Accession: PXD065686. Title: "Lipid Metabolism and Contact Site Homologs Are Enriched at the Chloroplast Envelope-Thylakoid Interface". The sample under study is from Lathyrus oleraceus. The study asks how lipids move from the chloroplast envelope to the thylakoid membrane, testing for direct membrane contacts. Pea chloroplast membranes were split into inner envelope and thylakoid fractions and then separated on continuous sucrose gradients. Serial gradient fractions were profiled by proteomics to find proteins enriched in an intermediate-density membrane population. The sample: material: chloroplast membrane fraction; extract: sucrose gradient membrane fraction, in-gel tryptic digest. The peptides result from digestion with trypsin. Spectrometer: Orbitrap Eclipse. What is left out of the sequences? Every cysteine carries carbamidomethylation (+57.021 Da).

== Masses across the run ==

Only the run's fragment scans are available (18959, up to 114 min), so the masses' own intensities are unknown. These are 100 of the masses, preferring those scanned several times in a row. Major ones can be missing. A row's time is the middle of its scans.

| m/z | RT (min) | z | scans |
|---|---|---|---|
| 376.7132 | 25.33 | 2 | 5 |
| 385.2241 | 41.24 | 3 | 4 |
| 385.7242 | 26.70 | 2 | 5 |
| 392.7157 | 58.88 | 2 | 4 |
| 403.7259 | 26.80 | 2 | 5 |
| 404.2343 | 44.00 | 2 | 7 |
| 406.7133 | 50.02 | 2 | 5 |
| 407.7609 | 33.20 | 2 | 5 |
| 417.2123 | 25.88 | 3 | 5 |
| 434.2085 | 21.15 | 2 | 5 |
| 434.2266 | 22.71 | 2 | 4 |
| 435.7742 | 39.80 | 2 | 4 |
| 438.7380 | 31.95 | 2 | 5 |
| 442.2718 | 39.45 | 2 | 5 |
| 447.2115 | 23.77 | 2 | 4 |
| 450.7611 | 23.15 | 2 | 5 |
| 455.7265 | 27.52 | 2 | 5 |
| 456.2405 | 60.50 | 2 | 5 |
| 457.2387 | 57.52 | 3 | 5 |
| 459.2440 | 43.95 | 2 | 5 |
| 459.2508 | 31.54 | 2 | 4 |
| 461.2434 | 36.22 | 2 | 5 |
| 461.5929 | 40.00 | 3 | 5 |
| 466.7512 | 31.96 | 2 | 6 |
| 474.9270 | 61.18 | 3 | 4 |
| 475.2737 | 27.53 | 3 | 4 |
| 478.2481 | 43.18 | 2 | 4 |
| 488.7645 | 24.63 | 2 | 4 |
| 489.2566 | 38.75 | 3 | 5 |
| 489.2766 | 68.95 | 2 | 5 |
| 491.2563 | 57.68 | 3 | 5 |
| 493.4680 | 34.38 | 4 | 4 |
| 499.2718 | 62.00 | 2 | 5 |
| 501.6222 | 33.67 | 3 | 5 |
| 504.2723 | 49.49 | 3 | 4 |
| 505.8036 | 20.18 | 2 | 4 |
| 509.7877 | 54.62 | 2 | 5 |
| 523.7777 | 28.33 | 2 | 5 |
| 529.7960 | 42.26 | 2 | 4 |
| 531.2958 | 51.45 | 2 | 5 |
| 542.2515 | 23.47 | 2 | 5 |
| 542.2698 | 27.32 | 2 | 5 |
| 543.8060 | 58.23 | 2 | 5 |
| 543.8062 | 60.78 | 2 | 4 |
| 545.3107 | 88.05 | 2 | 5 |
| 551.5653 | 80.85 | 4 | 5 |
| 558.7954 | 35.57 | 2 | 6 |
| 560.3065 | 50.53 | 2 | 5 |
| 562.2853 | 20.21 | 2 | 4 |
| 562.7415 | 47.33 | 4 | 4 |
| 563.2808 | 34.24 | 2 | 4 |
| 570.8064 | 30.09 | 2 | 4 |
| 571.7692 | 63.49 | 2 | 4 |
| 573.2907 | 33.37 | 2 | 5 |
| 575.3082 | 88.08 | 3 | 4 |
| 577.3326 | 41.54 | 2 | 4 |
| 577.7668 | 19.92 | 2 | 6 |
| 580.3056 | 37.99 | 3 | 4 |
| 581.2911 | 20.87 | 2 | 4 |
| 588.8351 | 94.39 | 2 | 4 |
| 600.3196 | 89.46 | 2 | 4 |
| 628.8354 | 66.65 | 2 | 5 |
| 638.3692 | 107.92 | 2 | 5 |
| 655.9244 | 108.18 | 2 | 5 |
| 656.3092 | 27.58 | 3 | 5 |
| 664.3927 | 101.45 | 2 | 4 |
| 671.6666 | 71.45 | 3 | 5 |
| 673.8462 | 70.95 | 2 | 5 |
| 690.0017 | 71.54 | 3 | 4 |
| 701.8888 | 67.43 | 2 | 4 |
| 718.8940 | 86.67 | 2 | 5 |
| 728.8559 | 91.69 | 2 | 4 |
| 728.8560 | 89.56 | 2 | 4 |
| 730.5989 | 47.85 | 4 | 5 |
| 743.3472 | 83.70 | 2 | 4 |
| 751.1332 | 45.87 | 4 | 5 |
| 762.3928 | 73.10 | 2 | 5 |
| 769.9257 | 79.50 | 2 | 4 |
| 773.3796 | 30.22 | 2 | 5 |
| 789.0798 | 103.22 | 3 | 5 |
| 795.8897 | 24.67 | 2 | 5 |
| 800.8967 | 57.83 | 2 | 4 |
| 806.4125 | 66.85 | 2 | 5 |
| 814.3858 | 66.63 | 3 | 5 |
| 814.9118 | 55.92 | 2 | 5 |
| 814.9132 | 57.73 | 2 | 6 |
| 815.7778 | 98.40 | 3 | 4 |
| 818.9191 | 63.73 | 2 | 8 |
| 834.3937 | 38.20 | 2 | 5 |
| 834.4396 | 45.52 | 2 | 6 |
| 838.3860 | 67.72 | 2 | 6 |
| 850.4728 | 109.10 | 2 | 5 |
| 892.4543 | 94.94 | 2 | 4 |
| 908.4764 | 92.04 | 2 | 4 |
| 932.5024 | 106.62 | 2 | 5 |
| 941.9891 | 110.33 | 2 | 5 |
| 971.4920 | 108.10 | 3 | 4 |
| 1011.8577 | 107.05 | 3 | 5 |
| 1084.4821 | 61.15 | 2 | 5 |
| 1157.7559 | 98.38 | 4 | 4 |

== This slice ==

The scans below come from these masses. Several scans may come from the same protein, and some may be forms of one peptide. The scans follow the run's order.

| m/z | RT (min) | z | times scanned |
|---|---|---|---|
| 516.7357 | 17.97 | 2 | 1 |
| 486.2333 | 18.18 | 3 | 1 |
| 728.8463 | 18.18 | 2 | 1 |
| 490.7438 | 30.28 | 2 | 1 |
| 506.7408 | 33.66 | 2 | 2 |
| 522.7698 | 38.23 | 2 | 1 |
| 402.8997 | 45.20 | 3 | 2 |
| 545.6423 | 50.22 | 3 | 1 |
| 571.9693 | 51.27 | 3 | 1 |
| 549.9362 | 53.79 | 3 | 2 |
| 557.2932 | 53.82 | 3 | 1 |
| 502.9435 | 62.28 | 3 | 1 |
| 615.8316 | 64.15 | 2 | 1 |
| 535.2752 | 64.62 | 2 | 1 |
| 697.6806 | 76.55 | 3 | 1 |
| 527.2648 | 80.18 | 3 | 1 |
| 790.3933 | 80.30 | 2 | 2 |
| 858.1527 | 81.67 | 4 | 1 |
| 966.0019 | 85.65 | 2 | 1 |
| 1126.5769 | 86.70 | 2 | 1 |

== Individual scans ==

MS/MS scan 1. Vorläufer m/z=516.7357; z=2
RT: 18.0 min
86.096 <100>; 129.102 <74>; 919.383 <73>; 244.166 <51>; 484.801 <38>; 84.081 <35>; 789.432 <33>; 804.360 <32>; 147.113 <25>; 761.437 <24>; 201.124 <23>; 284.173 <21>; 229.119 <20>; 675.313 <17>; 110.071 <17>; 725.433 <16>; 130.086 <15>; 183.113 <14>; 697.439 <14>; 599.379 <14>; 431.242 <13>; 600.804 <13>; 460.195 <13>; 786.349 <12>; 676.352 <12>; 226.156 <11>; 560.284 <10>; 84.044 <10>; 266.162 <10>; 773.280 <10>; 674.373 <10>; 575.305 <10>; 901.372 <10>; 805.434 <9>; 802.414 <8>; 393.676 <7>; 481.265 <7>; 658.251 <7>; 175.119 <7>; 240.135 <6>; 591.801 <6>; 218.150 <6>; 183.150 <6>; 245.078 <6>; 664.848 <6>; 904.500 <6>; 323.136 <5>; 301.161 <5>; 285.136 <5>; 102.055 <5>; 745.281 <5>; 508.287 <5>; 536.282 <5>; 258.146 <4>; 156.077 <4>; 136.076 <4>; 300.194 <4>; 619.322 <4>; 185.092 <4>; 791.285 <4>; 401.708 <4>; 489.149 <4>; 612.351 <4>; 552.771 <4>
Annotation: 147.113 [y1], 284.173 [y2], 431.242 [y3], 560.284 [y4], 675.313 [y5], 804.360 [y6], 919.383 [y7], 460.195 [y7^2], 229.119 [b2], 129.102 [y1-H2O], 130.086 [y1-NH3], 266.162 [y2-H2O], 786.349 [y6-H2O], 393.676 [y6-H2O^2], 901.372 [y7-H2O], 201.124 [a2], 245.078 [int(DE)], 285.136 [int(FH)], 489.149 [int(DEDE)], 84.044 [immonium E-H2O], 84.081 [immonium K-NH3], 86.096 [immonium L/I], 102.055 [immonium E], 110.071 [immonium H]
Putative peptide: IDEDEFHK (high)

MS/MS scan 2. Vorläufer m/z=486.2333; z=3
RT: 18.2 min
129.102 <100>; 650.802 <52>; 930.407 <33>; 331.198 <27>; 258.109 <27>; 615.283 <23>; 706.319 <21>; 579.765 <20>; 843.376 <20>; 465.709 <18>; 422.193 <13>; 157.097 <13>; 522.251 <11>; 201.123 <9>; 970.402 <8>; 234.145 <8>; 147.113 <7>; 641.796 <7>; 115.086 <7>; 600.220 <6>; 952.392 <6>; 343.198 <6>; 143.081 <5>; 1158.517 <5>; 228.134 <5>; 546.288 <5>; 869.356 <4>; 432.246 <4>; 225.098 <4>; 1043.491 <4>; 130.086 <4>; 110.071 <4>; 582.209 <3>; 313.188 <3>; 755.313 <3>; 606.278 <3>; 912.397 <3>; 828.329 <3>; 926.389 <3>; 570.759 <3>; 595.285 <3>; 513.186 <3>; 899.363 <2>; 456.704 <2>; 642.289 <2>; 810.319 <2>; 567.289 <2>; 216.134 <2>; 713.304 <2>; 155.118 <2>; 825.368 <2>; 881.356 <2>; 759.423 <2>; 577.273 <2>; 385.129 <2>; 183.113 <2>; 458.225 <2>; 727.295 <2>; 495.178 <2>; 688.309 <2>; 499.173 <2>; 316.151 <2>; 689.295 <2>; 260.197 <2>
Annotation: 147.113 [y1], 234.145 [y2], 331.198 [y3], 432.246 [y4], 546.288 [y5], 706.319 [y6], 843.376 [y7], 422.193 [y7^2], 930.407 [y8], 465.709 [y8^2], 1043.491 [y9], 522.251 [y9^2], 1158.517 [y10], 579.765 [y10^2], 615.283 [y11^2], 650.802 [y12^2], 157.097 [b2], 228.134 [b3], 130.086 [y1-NH3], 216.134 [y2-H2O], 313.188 [y3-H2O], 688.309 [y6-H2O], 689.295 [y6-NH3], 825.368 [y7-H2O], 912.397 [y8-H2O], 456.704 [y8-H2O^2], 570.759 [y10-H2O^2], 606.278 [y11-H2O^2], 641.796 [y12-H2O^2], 642.289 [y12-NH3^2], 129.102 [a2], 115.086 [int(AA-CO)], 143.081 [int(AA)], 183.113 [int(IS-H2O)], 201.123 [int(IS)], 225.098 [int(SH)], 258.109 [int(AAD)], 316.151 [int(DIS)], 385.129 [int(SHC)], 499.173 [int(SHCN)], 513.186 [int(HCNT)], 110.071 [immonium H]
Putative peptide: GVAADISHCNTPSK (high)

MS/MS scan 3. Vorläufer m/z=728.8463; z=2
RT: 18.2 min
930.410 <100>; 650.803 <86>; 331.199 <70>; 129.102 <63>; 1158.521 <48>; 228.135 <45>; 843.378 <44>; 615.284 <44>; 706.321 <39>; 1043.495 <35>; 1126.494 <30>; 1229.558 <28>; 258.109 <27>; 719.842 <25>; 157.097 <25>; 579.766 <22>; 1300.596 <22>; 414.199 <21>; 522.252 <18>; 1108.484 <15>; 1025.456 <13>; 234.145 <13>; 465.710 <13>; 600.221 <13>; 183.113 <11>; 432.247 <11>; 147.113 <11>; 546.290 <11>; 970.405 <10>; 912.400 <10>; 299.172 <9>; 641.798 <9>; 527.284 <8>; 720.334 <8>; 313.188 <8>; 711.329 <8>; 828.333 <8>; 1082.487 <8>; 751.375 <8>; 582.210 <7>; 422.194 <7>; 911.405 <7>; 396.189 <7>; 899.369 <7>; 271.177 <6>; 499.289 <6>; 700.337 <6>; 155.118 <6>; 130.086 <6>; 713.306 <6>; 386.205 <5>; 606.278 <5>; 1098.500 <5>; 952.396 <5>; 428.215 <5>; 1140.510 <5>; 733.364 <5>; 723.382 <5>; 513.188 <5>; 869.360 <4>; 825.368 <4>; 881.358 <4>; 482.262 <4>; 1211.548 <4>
Same neutral mass as scan 2, in a different charge state and at about the same time. Recurring here: scan 2's y8, y8^2, y9, y9^2, y10, y10^2, y11^2 and y12^2.
Annotation: 147.113 [y1], 234.145 [y2], 331.199 [y3], 432.247 [y4], 546.290 [y5], 706.321 [y6], 843.378 [y7], 422.194 [y7^2], 930.410 [y8], 465.710 [y8^2], 1043.495 [y9], 522.252 [y9^2], 1158.521 [y10], 579.766 [y10^2], 1229.558 [y11], 615.284 [y11^2], 1300.596 [y12], 650.803 [y12^2], 700.337 [y13^2], 157.097 [b2], 228.135 [b3], 299.172 [b4], 414.199 [b5], 527.284 [b6], 751.375 [b8], 911.405 [b9], 1025.456 [b10], 1126.494 [b11], 130.086 [y1-NH3], 313.188 [y3-H2O], 825.368 [y7-H2O], 912.400 [y8-H2O], 1140.510 [y10-H2O], 1211.548 [y11-H2O], 606.278 [y11-H2O^2], 641.798 [y12-H2O^2], 396.189 [b5-H2O], 733.364 [b8-H2O], 1108.484 [b11-H2O], 129.102 [a2], 271.177 [a4], 386.205 [a5], 499.289 [a6], 723.382 [a8], 1098.500 [a11], 719.842 [p-H2O^2], 720.334 [p-NH3^2], 258.109 [int(AAD)], 513.188 [int(HCNT)]
Putative peptide: GVAADISHCNTPSK (high)

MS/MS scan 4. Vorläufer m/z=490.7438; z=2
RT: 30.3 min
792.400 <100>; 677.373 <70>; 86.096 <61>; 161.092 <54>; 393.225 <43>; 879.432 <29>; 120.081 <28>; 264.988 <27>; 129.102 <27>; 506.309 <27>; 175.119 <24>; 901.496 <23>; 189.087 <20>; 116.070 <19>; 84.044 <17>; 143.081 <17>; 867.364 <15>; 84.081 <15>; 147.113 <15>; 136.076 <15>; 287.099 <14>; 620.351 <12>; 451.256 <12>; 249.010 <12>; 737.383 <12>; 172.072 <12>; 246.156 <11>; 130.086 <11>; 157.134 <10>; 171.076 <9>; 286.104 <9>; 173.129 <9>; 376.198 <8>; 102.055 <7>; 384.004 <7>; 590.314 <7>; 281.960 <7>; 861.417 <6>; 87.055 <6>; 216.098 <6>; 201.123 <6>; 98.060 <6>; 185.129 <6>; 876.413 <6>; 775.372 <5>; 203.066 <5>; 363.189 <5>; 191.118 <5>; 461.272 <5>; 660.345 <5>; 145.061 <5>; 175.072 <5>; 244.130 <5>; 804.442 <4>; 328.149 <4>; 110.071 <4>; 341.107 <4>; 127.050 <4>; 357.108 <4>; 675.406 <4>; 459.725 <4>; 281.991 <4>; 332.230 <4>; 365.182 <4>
Annotation: 175.119 [y1], 246.156 [y2], 393.225 [y3], 506.309 [y4], 620.351 [y5], 677.373 [y6], 792.400 [y7], 879.432 [y8], 189.087 [b2], 376.198 [y3-NH3], 660.345 [y6-NH3], 775.372 [y7-NH3], 861.417 [y8-H2O], 171.076 [b2-H2O], 286.104 [b3-H2O], 161.092 [a2], 172.072 [int(GN)], 175.072 [int(SD-CO)], 203.066 [int(SD)], 287.099 [int(DGN)], 86.096 [immonium L/I], 87.055 [immonium N], 120.081 [immonium F]
Putative peptide: TSDGNIFAR (high)

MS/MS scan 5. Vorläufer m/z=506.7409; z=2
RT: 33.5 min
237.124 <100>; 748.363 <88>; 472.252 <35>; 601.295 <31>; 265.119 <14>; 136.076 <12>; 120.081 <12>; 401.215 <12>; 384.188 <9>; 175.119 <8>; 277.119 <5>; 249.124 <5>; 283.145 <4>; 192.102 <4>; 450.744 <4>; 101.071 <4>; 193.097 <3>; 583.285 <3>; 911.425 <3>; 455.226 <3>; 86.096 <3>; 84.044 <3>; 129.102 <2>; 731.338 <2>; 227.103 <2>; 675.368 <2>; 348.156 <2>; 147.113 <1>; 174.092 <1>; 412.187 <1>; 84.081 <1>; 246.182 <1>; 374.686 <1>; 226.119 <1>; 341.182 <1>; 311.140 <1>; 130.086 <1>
Annotation: 175.119 [y1], 401.215 [y3], 472.252 [y4], 601.295 [y5], 748.363 [y6], 374.686 [y6^2], 911.425 [y7], 265.119 [b2], 412.187 [b3], 455.226 [y4-NH3], 583.285 [y5-H2O], 731.338 [y6-NH3], 237.124 [a2], 384.188 [a3], 227.103 [int(PE)], 249.124 [int(FE-CO)], 277.119 [int(FE)], 283.145 [int(YF-CO)], 311.140 [int(YF)], 348.156 [int(FEA)], 84.044 [immonium E-H2O], 120.081 [immonium F], 136.076 [immonium Y]
Putative peptide: TYFEAPER (high)

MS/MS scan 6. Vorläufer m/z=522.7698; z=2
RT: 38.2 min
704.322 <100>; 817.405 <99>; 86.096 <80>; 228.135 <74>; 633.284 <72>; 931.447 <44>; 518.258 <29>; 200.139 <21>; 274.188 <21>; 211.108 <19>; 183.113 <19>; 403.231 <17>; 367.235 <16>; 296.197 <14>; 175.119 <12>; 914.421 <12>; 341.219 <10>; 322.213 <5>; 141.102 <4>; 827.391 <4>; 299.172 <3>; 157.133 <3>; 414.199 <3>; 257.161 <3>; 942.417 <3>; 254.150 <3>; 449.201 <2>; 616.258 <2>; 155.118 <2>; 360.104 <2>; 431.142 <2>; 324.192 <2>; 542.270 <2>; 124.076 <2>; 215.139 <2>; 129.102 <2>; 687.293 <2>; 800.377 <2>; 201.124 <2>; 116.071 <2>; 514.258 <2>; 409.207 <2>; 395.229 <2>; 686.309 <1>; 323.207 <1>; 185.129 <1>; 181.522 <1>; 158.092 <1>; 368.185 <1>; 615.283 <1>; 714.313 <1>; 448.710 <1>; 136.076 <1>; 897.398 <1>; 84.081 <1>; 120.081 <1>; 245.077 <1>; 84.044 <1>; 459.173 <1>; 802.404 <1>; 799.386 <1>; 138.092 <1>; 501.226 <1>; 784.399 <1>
Annotation: 175.119 [y1], 274.188 [y2], 403.231 [y3], 518.258 [y4], 633.284 [y5], 704.322 [y6], 817.405 [y7], 409.207 [y7^2], 931.447 [y8], 228.135 [b2], 341.219 [b3], 158.092 [y1-NH3], 257.161 [y2-NH3], 501.226 [y4-NH3], 616.258 [y5-NH3], 686.309 [y6-H2O], 687.293 [y6-NH3], 800.377 [y7-NH3], 914.421 [y8-NH3], 211.108 [b2-NH3], 323.207 [b3-H2O], 324.192 [b3-NH3], 395.229 [b4-NH3], 200.139 [a2], 514.258 [p-NH3^2], 157.133 [int(LA-CO)], 185.129 [int(LA)], 245.077 [int(DE)], 299.172 [int(NLA)], 360.104 [int(DDE)], 414.199 [int(NLAD)], 431.142 [int(ADDE)], 459.173 [int(DDEV)], 84.044 [immonium E-H2O], 86.096 [immonium L/I]
Putative peptide: INLADDEVR (high)

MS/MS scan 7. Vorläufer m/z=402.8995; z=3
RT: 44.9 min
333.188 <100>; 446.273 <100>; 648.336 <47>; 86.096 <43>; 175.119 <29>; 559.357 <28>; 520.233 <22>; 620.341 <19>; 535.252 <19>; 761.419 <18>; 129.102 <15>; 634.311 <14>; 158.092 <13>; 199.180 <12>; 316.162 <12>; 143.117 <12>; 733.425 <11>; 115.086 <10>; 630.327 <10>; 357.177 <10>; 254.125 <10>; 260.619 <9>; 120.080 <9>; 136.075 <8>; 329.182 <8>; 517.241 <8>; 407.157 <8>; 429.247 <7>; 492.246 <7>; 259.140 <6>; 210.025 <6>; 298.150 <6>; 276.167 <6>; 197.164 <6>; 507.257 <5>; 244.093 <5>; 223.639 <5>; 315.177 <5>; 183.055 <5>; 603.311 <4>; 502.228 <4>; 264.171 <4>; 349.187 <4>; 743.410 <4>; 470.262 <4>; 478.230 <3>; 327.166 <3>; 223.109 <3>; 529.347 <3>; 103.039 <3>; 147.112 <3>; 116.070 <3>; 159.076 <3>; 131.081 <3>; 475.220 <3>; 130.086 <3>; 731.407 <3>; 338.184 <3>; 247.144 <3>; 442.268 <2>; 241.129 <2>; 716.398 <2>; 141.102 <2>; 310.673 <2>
Annotation: 175.119 [y1], 276.167 [y2], 333.188 [y3], 446.273 [y4], 223.639 [y4^2], 559.357 [y5], 349.187 [b3], 478.230 [b4], 535.252 [b5], 648.336 [b6], 761.419 [b7], 158.092 [y1-NH3], 259.140 [y2-NH3], 315.177 [y3-H2O], 316.162 [y3-NH3], 429.247 [y4-NH3], 517.241 [b5-H2O], 630.327 [b6-H2O], 743.410 [b7-H2O], 264.171 [a2], 507.257 [a5], 620.341 [a6], 733.425 [a7], 131.081 [int(GT-CO)], 159.076 [int(GT)], 244.093 [int(GEG)], 357.177 [int(GEGL)], 407.157 [int(YGEG)], 86.096 [immonium L/I], 136.075 [immonium Y]
Putative peptide: KYGEGLLLGTR (high)

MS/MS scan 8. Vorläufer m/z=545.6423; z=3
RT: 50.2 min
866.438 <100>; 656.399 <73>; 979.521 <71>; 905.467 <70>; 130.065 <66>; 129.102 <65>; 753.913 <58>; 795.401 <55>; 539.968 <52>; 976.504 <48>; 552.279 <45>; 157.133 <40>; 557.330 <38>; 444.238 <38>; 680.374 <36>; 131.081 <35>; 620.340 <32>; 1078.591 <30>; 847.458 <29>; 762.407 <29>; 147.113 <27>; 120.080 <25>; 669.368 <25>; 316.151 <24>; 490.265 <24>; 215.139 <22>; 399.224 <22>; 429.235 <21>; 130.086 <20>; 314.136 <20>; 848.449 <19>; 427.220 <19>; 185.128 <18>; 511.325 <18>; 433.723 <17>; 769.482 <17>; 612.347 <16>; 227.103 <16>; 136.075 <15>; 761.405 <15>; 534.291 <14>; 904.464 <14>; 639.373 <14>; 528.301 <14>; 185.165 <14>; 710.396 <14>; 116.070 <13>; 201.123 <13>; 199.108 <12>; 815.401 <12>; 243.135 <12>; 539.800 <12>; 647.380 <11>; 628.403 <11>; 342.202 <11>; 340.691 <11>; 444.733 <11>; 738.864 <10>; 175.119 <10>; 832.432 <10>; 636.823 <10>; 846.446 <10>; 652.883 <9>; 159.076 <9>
Annotation: 147.113 [y1], 552.279 [y5], 680.374 [y6], 340.691 [y6^2], 795.401 [y7], 866.438 [y8], 433.723 [y8^2], 979.521 [y9], 490.265 [y9^2], 1078.591 [y10], 539.800 [y10^2], 652.883 [y12^2], 710.396 [y13^2], 753.913 [y14^2], 557.330 [b5], 656.399 [b6], 769.482 [b7], 129.102 [y1-H2O], 130.086 [y1-NH3], 199.108 [b2-NH3], 314.136 [b3-NH3], 427.220 [b4-NH3], 639.373 [b6-NH3], 628.403 [a6], 539.968 [p-NH3^3], 157.133 [int(IA-CO)], 185.128 [int(IA)], 316.151 [int(SDL)], 342.202 [int(DLL)], 399.224 [int(VIAD)], 429.235 [int(SDLL)], 120.080 [immonium F]
Putative peptide: KSDLLVIADKGNSFK (high)

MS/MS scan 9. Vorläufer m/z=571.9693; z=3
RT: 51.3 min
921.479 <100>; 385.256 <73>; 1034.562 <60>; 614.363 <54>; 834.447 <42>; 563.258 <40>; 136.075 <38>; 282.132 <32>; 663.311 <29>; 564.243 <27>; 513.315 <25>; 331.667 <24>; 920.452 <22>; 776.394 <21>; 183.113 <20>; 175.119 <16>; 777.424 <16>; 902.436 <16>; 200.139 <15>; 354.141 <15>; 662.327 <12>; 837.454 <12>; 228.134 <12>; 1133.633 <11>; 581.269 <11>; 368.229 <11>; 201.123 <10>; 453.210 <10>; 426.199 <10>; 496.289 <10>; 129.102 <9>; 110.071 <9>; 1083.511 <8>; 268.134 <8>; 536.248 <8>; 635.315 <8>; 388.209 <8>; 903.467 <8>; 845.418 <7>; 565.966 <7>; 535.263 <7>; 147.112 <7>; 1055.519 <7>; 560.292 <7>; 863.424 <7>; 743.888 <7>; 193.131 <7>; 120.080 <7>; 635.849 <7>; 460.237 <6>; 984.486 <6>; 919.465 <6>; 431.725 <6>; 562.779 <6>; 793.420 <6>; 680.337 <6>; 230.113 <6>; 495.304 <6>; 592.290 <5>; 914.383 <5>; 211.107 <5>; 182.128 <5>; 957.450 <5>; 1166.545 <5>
Annotation: 175.119 [y1], 385.256 [y3], 193.131 [y3^2], 513.315 [y4], 614.363 [y5], 777.424 [y6], 834.447 [y7], 921.479 [y8], 1034.562 [y9], 1133.633 [y10], 635.849 [y11^2], 743.888 [y13^2], 228.134 [b2], 581.269 [b5], 680.337 [b6], 793.420 [b7], 368.229 [y3-NH3], 495.304 [y4-H2O], 496.289 [y4-NH3], 903.467 [y8-H2O], 211.107 [b2-NH3], 426.199 [b4-H2O], 563.258 [b5-H2O], 564.243 [b5-NH3], 282.132 [b5-H2O^2], 662.327 [b6-H2O], 663.311 [b6-NH3], 331.667 [b6-H2O^2], 776.394 [b7-NH3], 388.209 [b7-H2O^2], 863.424 [b8-NH3], 431.725 [b8-H2O^2], 919.465 [b9-H2O], 920.452 [b9-NH3], 460.237 [b9-H2O^2], 1083.511 [b10-NH3], 592.290 [b11-H2O^2], 200.139 [a2], 565.966 [p-H2O^3], 183.113 [int(LS-H2O)], 201.123 [int(LS)], 230.113 [int(TQ)], 354.141 [int(SEH)], 453.210 [int(VSEH)], 110.071 [immonium H], 136.075 [immonium Y]
Putative peptide: QVSEHVLSGYTQPLR (high)

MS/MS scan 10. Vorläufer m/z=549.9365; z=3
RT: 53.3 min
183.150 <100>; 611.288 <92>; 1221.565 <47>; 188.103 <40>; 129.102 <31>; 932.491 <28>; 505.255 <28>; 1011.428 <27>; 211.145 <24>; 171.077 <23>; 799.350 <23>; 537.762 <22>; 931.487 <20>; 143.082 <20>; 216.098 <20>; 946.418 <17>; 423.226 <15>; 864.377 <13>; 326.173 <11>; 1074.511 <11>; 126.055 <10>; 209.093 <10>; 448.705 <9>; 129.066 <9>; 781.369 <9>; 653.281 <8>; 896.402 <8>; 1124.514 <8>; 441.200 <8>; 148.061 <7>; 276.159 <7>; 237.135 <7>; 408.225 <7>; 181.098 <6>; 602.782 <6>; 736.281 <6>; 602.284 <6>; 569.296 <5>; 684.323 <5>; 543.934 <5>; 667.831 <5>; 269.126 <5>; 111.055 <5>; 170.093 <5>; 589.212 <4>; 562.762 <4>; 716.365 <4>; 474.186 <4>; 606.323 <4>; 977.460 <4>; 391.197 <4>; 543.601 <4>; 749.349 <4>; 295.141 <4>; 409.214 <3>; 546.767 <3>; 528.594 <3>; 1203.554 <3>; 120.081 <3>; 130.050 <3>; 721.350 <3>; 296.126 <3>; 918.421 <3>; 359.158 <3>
Annotation: -
Putative peptide: none found
Several fragments fit a peptide of similar m/z: NTPIPIDDKDDFKE, charge 3, m/z 549.60; its peaks: 148.061 [y1], 216.098 [b2], 423.226 [y3], 653.281 [y5], 781.369 [y6], 896.402 [y7], 1011.428 [y8], 1124.514 [y9], 1221.565 [y10]

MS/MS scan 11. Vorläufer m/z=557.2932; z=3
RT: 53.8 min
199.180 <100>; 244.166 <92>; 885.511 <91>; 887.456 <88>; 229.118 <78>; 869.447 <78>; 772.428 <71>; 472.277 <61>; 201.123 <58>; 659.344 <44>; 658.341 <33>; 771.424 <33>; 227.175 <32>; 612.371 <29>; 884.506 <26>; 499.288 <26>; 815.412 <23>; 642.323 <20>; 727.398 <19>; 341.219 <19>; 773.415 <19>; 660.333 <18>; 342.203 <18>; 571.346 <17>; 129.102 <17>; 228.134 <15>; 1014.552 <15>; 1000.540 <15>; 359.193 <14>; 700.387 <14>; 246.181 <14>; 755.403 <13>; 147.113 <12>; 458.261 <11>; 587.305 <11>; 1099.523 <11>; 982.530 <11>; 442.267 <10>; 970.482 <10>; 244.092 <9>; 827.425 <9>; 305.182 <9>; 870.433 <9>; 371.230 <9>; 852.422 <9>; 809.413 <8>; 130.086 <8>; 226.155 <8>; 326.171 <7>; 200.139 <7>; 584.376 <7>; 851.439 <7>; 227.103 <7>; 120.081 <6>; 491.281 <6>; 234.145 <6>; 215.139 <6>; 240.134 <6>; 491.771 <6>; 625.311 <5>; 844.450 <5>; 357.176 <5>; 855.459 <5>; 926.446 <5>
Annotation: 147.113 [y1], 244.166 [y2], 359.193 [y3], 458.261 [y4], 571.346 [y5], 700.387 [y6], 815.412 [y7], 371.230 [b3], 442.267 [b4], 499.288 [b5], 612.371 [b6], 727.398 [b7], 855.459 [b8], 970.482 [b9], 1099.523 [b10], 129.102 [y1-H2O], 130.086 [y1-NH3], 226.155 [y2-H2O], 926.446 [y8-NH3], 240.134 [b2-H2O], 584.376 [a6], 342.203 [int(ELV)], 357.176 [int(IDQ)]
Putative peptide: KEIAGIDQDELVDPK (high)

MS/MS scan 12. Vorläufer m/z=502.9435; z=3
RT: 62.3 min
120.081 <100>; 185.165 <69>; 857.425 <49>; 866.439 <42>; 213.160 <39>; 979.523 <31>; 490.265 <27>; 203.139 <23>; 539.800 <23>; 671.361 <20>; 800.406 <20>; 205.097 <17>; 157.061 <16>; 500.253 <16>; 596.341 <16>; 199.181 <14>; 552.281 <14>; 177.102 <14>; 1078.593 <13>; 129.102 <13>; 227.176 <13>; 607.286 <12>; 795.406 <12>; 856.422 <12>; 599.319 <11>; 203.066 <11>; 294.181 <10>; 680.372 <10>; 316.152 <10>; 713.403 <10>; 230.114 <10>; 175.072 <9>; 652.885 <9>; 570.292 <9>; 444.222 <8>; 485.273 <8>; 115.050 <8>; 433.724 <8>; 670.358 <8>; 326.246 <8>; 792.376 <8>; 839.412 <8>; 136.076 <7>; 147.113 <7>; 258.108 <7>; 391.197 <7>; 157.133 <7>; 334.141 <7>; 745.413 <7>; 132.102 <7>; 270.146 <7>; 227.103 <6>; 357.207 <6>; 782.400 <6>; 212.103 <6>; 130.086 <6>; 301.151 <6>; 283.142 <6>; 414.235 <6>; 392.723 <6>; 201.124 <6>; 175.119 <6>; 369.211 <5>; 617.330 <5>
Against scan 8, the neutral mass is about 128.10 Da lighter. Recurring here: scan 8's y7, y8, y8^2, y9, y9^2, y10, y10^2 and y12^2.
Annotation: 147.113 [y1], 294.181 [y2], 552.281 [y5], 680.372 [y6], 795.406 [y7], 866.439 [y8], 433.724 [y8^2], 979.523 [y9], 490.265 [y9^2], 1078.593 [y10], 539.800 [y10^2], 596.341 [y11^2], 652.885 [y12^2], 203.066 [b2], 316.152 [b3], 129.102 [y1-H2O], 130.086 [y1-NH3], 175.072 [a2], 301.151 [int(DKG)], 326.246 [int(LLV)], 120.081 [immonium F]
Putative peptide: SDLLVIADKGNSFK (high)

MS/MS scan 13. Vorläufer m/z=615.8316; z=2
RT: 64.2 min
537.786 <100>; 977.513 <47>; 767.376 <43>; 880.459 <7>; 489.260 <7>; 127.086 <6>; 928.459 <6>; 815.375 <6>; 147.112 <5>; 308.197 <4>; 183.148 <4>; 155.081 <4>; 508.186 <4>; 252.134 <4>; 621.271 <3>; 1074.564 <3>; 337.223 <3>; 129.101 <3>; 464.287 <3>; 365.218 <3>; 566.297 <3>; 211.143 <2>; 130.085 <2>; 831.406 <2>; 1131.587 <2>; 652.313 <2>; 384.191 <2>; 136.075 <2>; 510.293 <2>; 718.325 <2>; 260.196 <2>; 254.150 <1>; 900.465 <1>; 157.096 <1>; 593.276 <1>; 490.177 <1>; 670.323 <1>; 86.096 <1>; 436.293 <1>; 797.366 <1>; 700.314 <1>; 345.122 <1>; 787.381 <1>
Annotation: 147.112 [y1], 260.196 [y2], 510.293 [y4], 670.323 [y5], 767.376 [y6], 384.191 [y6^2], 880.459 [y7], 977.513 [y8], 489.260 [y8^2], 1074.564 [y9], 537.786 [y9^2], 1131.587 [y10], 566.297 [y10^2], 157.096 [b2], 254.150 [b3], 464.287 [b5], 130.085 [y1-NH3], 652.313 [y5-H2O], 129.101 [a2], 436.293 [a5], 127.086 [int(GP-CO)], 155.081 [int(GP)], 183.148 [int(PL-CO)], 211.143 [int(PL)], 252.134 [int(GPP)], 308.197 [int(PPL)], 345.122 [int(PCS)], 365.218 [int(GPPL)], 508.186 [int(PCSY)], 621.271 [int(PCSYI)], 718.325 [int(PLPCSY)], 86.096 [immonium L/I], 136.075 [immonium Y]
Putative peptide: VGPPLPCSYIK (fairly high) or VGPPIPCSYIK (very low)

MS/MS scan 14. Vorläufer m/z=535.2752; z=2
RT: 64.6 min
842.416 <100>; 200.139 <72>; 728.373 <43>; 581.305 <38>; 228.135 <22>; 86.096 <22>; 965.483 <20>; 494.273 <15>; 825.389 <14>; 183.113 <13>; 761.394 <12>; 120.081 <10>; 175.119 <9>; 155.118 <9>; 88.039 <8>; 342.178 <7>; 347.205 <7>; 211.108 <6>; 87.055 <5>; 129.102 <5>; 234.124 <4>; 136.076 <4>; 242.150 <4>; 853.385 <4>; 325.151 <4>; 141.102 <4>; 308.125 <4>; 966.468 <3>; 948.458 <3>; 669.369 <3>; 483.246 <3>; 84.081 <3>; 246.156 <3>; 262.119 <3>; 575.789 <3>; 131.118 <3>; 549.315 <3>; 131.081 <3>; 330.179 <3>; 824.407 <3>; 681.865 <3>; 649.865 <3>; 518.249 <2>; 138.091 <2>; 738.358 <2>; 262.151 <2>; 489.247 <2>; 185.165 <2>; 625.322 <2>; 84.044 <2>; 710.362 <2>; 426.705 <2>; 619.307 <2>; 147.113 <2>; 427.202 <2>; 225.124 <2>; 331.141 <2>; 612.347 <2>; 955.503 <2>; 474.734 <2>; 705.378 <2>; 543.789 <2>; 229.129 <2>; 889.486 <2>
Annotation: 175.119 [y1], 246.156 [y2], 347.205 [y3], 494.273 [y4], 581.305 [y5], 728.373 [y6], 842.416 [y7], 955.503 [y8], 228.135 [b2], 342.178 [b3], 489.247 [b4], 229.129 [y2-NH3], 330.179 [y3-NH3], 710.362 [y6-H2O], 825.389 [y7-NH3], 211.108 [b2-NH3], 325.151 [b3-NH3], 87.055 [a1], 200.139 [a2], 234.124 [int(NF-CO)], 262.119 [int(NF)], 86.096 [immonium L/I], 120.081 [immonium F]
Putative peptide: NLNFSFTAR (high)

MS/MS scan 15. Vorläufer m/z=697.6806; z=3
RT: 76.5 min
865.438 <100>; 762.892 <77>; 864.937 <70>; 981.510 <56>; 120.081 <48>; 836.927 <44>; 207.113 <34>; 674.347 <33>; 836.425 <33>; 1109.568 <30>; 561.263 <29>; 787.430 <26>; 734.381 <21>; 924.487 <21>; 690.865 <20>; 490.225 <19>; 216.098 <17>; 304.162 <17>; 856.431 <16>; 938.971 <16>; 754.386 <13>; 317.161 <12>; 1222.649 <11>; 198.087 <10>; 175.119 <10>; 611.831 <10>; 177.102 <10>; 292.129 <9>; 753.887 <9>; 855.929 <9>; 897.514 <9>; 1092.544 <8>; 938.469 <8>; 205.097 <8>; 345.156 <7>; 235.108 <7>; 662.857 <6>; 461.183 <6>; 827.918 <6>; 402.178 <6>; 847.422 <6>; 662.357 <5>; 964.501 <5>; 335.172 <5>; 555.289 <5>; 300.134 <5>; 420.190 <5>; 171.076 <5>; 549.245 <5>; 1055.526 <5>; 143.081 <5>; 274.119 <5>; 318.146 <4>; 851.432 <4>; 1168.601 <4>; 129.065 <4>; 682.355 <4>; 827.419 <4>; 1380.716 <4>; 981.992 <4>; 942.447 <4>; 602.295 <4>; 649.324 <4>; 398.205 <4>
Annotation: 175.119 [y1], 304.162 [y2], 490.225 [y4], 561.263 [y5], 674.347 [y6], 787.430 [y7], 924.487 [y8], 981.510 [y9], 1109.568 [y10], 555.289 [y10^2], 1222.649 [y11], 611.831 [y11^2], 662.357 [y12^2], 1380.716 [y13], 690.865 [y13^2], 734.381 [y14^2], 762.892 [y15^2], 836.425 [y16^2], 864.937 [y17^2], 938.469 [y18^2], 981.992 [y19^2], 129.065 [b2], 216.098 [b3], 420.190 [b5], 1092.544 [y10-NH3], 682.355 [y13-NH3^2], 753.887 [y15-H2O^2], 827.419 [y16-H2O^2], 827.918 [y16-NH3^2], 855.929 [y17-H2O^2], 856.431 [y17-NH3^2], 198.087 [b3-H2O], 345.156 [b4-H2O], 402.178 [b5-H2O], 549.245 [b6-H2O], 177.102 [int(FG-CO)], 205.097 [int(FG)], 207.113 [int(SF-CO)], 235.108 [int(SF)], 274.119 [int(SFG-H2O)], 292.129 [int(SFG)], 120.081 [immonium F], 662.857 [y12^2 13C], 754.386 [y15-H2O^2 13C], 836.927 [y16^2 13C], 865.438 [y17^2 13C], 938.971 [y18^2 13C]
Putative peptide: GASFGFGSGTLQGHLLAGEER (high)

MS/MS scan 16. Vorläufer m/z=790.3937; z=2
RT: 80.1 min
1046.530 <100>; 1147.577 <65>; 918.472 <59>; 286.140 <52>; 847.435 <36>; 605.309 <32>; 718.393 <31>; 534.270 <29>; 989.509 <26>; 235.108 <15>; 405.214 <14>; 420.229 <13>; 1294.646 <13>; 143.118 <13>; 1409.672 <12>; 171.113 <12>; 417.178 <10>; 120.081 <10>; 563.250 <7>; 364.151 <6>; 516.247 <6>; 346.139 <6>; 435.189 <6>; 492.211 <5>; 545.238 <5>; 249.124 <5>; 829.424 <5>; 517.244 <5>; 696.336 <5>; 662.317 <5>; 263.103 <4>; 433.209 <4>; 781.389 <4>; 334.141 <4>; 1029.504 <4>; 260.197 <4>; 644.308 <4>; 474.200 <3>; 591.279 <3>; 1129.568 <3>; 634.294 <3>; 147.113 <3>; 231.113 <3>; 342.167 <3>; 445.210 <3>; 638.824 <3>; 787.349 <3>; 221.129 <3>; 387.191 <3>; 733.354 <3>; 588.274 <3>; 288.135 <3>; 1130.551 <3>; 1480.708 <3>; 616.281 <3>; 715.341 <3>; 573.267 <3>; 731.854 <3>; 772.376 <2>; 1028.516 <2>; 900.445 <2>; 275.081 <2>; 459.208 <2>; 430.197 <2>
Annotation: 147.113 [y1], 260.197 [y2], 420.229 [y3], 534.270 [y4], 605.309 [y5], 718.393 [y6], 847.435 [y7], 918.472 [y8], 989.509 [y9], 1147.577 [y11], 1294.646 [y12], 1409.672 [y13], 1480.708 [y14], 171.113 [b2], 286.140 [b3], 433.209 [b4], 591.279 [b6], 662.317 [b7], 733.354 [b8], 517.244 [y4-NH3], 829.424 [y7-H2O], 1029.504 [y10-NH3], 1129.568 [y11-H2O], 1130.551 [y11-NH3], 638.824 [y12-H2O^2], 696.336 [y13-H2O^2], 731.854 [y14-H2O^2], 516.247 [b5-H2O], 573.267 [b6-H2O], 644.308 [b7-H2O], 715.341 [b8-H2O], 143.118 [a2], 405.214 [a4], 781.389 [p-H2O^2], 221.129 [int(FT-CO)], 231.113 [int(FT-H2O)], 235.108 [int(DF-CO)], 249.124 [int(FT)], 263.103 [int(DF)], 275.081 [int(NC)], 334.141 [int(ADF)], 346.139 [int(DFT-H2O)], 364.151 [int(DFT)], 435.189 [int(ADFT)], 120.081 [immonium F]
Putative peptide: VADFTGAAELANCLK (high)

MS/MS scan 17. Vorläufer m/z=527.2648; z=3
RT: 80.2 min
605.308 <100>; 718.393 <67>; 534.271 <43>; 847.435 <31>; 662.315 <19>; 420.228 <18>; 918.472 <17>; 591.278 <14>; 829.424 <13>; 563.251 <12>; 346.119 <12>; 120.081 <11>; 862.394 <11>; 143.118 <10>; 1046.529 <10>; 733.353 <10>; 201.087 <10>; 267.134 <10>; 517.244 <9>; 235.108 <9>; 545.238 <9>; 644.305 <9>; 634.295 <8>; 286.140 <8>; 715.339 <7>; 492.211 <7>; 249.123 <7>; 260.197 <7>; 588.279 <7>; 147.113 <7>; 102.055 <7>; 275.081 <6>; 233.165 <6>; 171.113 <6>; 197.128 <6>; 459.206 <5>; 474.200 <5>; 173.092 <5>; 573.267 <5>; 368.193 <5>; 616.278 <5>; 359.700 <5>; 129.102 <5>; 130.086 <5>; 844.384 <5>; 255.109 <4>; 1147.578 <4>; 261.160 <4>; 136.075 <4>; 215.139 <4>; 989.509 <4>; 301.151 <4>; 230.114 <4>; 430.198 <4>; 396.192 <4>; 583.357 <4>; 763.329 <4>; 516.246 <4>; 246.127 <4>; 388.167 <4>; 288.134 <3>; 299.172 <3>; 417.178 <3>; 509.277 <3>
Same neutral mass as scan 16, in a different charge state and at about the same time. Recurring here: that scan's y3, y4, y5, y6, y7, y8, y9 and y11.
Annotation: 147.113 [y1], 260.197 [y2], 420.228 [y3], 534.271 [y4], 605.308 [y5], 718.393 [y6], 359.700 [y6^2], 847.435 [y7], 918.472 [y8], 989.509 [y9], 1147.578 [y11], 171.113 [b2], 286.140 [b3], 591.278 [b6], 662.315 [b7], 733.353 [b8], 862.394 [b9], 129.102 [y1-H2O], 130.086 [y1-NH3], 517.244 [y4-NH3], 588.279 [y5-NH3], 829.424 [y7-H2O], 516.246 [b5-H2O], 573.267 [b6-H2O], 644.305 [b7-H2O], 715.339 [b8-H2O], 844.384 [b9-H2O], 143.118 [a2], 173.092 [int(AE-CO)], 201.087 [int(AE)], 230.114 [int(TGA)], 249.123 [int(FT)], 275.081 [int(NC)], 299.172 [int(LAN)], 301.151 [int(TGAA)], 346.119 [int(ANC)], 388.167 [int(NCL)], 459.206 [int(LANC)], 102.055 [immonium E], 120.081 [immonium F]
Putative peptide: VADFTGAAELANCLK (high)

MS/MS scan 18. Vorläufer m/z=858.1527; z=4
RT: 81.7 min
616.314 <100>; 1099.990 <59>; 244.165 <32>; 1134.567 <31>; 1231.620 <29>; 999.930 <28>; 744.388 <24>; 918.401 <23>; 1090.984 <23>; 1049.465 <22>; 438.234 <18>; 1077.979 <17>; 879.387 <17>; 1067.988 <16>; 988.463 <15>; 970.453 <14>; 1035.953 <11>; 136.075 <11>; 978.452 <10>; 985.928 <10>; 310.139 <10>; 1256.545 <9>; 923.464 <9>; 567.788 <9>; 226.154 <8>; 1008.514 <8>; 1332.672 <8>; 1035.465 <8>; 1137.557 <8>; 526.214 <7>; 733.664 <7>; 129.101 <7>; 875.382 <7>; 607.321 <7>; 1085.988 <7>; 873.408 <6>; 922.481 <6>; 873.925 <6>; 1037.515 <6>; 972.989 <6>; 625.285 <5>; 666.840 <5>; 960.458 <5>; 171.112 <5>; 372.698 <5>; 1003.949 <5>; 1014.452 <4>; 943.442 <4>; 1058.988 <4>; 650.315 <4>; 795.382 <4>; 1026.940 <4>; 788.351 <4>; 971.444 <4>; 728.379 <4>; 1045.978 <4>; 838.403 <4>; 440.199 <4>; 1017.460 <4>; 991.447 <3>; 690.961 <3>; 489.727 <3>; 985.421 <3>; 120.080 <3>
Annotation: 244.165 [y2], 922.481 [y8], 1037.515 [y9], 1134.567 [y10], 567.788 [y10^2], 1231.620 [y11], 616.314 [y11^2], 1332.672 [y12], 666.840 [y12^2], 226.154 [b2], 438.234 [b4], 650.315 [b6], 879.387 [b8], 440.199 [b8^2], 978.452 [b9], 489.727 [b9^2], 1256.545 [b11], 918.401 [b15^2], 999.930 [b16^2], 1049.465 [b17^2], 1099.990 [b18^2], 733.664 [b18^3], 129.101 [y1-H2O], 1090.984 [b18-H2O^2], 310.139 [int(PPD)], 526.214 [int(PPDTD)], 625.285 [int(PPDTDV)], 120.080 [immonium F], 136.075 [immonium Y]
Putative peptide: KPPDPDNDVYDFREM(+15.99)YVTPPDTDVYSIPK (high)

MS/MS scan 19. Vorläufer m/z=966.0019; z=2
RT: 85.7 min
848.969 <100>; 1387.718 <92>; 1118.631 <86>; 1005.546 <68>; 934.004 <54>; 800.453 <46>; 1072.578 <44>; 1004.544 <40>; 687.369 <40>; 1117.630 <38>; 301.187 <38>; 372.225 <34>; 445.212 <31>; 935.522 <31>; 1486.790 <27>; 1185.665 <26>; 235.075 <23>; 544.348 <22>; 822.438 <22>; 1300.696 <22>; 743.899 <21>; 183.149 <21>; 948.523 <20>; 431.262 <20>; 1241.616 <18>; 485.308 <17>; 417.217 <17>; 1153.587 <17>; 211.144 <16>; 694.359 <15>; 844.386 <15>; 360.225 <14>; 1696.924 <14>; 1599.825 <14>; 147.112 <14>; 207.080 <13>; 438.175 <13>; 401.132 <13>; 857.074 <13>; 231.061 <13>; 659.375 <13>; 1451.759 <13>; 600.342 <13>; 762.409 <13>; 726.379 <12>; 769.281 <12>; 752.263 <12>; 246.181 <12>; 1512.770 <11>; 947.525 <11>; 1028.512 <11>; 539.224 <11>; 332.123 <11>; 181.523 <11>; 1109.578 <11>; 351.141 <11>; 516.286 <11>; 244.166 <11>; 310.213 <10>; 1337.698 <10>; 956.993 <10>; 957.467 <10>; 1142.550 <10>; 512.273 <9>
Annotation: 147.112 [y1], 246.181 [y2], 360.225 [y3], 431.262 [y4], 544.348 [y5], 659.375 [y6], 822.438 [y7], 935.522 [y8], 1072.578 [y9], 1185.665 [y10], 1300.696 [y11], 1387.718 [y12], 694.359 [y12^2], 1486.790 [y13], 743.899 [y13^2], 1696.924 [y15], 848.969 [y15^2], 235.075 [b2], 332.123 [b3], 445.212 [b4], 1109.578 [b10], 207.080 [a2], 417.217 [a4], 934.004 [p-CH4SO^2], 956.993 [p-H2O^2], 183.149 [int(PL-CO)], 211.144 [int(PL)], 310.213 [int(PLV)], 512.273 [int(PLVSD)]
Putative peptide: M(+15.99)SPLVSDLHLYDIANVK (high)

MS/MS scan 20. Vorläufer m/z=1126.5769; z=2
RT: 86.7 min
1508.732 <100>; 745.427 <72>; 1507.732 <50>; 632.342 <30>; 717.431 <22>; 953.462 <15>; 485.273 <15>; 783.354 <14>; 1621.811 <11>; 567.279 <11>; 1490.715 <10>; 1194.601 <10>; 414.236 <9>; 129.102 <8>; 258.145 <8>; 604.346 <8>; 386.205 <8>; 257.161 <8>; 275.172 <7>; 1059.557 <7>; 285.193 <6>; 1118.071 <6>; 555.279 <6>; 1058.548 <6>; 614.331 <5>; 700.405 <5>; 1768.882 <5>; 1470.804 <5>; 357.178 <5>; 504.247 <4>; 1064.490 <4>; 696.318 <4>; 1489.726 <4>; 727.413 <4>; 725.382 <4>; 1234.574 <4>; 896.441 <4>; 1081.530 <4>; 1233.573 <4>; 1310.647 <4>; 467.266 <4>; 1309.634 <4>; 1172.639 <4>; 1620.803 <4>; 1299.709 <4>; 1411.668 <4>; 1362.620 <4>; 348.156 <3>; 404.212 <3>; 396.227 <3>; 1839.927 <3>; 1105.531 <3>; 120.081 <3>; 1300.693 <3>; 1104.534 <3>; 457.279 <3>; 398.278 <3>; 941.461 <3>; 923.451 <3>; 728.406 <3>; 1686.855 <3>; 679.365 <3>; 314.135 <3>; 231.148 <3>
Annotation: 275.172 [y2], 404.212 [y3], 567.279 [y4], 696.318 [y5], 783.354 [y6], 896.441 [y7], 953.462 [y8], 1194.601 [y10], 1309.634 [y11], 1507.732 [y13], 1620.803 [y14], 285.193 [b3], 414.236 [b4], 485.273 [b5], 632.342 [b6], 745.427 [b7], 1058.548 [b10], 1299.709 [b12], 129.102 [y1-H2O], 257.161 [y2-H2O], 258.145 [y2-NH3], 386.205 [y3-H2O], 1064.490 [y9-NH3], 1489.726 [y13-H2O], 1490.715 [y13-NH3], 396.227 [b4-H2O], 467.266 [b5-H2O], 614.331 [b6-H2O], 727.413 [b7-H2O], 728.406 [b7-NH3], 457.279 [a5], 604.346 [a6], 717.431 [a7], 1118.071 [p-NH3^2], 314.135 [int(PTD)], 348.156 [int(EAF)], 357.178 [int(DLQ)], 555.279 [int(PTDLQ)], 120.081 [immonium F], 1059.557 [b10 13C], 1310.647 [y11 13C]
Putative peptide: KGVEAFIPTDLQGLSEYEQK (high)

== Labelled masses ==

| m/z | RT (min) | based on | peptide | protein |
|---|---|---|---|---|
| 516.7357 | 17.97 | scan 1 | IDEDEFHK | Plastid transcriptionally active 6 (A0A9D5AFF5) |
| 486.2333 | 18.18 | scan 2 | GVAADISHCNTPSK | nemdh |
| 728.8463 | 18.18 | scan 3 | GVAADISHCNTPSK | nemdh |
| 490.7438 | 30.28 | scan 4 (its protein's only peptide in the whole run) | TSDGNIFAR | N-acyl-aliphatic-L-amino acid amidohydrolase (A0A9D4YEF2) (rests on one peptide) |
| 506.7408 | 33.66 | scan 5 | TYFEAPER | AB hydrolase-1 domain-containing protein (A0A9D4WPN5) |
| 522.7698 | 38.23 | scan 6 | INLADDEVR | ABC transporter I member 10 (A0A9D4WQY7) |
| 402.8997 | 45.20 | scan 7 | KYGEGLLLGTR | Long chain acyl-CoA synthetase 9 (A0A9D5A3T3) |
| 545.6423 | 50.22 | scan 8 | KSDLLVIADKGNSFK | Plastid transcriptionally active 6 (A0A9D5AFF5) |
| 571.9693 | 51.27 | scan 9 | QVSEHVLSGYTQPLR | AB hydrolase-1 domain-containing protein (A0A9D4WPN5) |
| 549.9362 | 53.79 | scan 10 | unknown | - |
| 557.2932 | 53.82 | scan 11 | KEIAGIDQDELVDPK | AB hydrolase-1 domain-containing protein (A0A9D4WPN5) |
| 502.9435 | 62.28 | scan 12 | SDLLVIADKGNSFK | Plastid transcriptionally active 6 (A0A9D5AFF5) |
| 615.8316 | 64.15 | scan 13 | VGPPLPCSYIK | Long chain acyl-CoA synthetase 9 (A0A9D5A3T3) |
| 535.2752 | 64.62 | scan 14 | NLNFSFTAR | ABC transporter I member 10 (A0A9D4WQY7) |
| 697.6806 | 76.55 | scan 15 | GASFGFGSGTLQGHLLAGEER | DUF1990 domain-containing protein (A0A9D5AU14) |
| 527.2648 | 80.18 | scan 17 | VADFTGAAELANCLK | nemdh |
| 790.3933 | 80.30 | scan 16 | VADFTGAAELANCLK | nemdh |
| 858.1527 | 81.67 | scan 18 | KPPDPDNDVYDFREM(+15.99)YVTPPDTDVYSIPK | Plastid transcriptionally active 6 (A0A9D5AFF5) |
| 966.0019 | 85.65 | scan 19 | M(+15.99)SPLVSDLHLYDIANVK | nemdh |
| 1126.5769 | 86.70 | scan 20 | KGVEAFIPTDLQGLSEYEQK | nemdh |

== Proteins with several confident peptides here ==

- Scans 1, 8, 12 and 18: 4 peptides of Plastid transcriptionally active 6 (KIW84_052575, A0A9D5AFF5). These scans cover residues 122-129, 141-169 and 264-278 of its 320 residues.
- Scans 2, 3, 16, 17, 19 and 20: 4 peptides of malate dehydrogenase (nemdh, O81609). These scans cover residues 101-146 and 352-371 of its 398 residues.
- Scans 5, 9 and 11: 3 peptides of AB hydrolase-1 domain-containing protein (KIW84_052192, A0A9D4WPN5). These scans cover residues 72-86, 218-225 and 340-354 of its 462 residues.
- Scans 6 and 14: 2 peptides of ABC transporter I member 10 (KIW84_052005, A0A9D4WQY7). These scans cover residues 52-60 and 142-150 of its 277 residues.
- Scans 7 and 13: 2 peptides of Long chain acyl-CoA synthetase 9 (KIW84_061175, A0A9D5A3T3). These scans cover residues 69-79 and 471-481 of its 694 residues.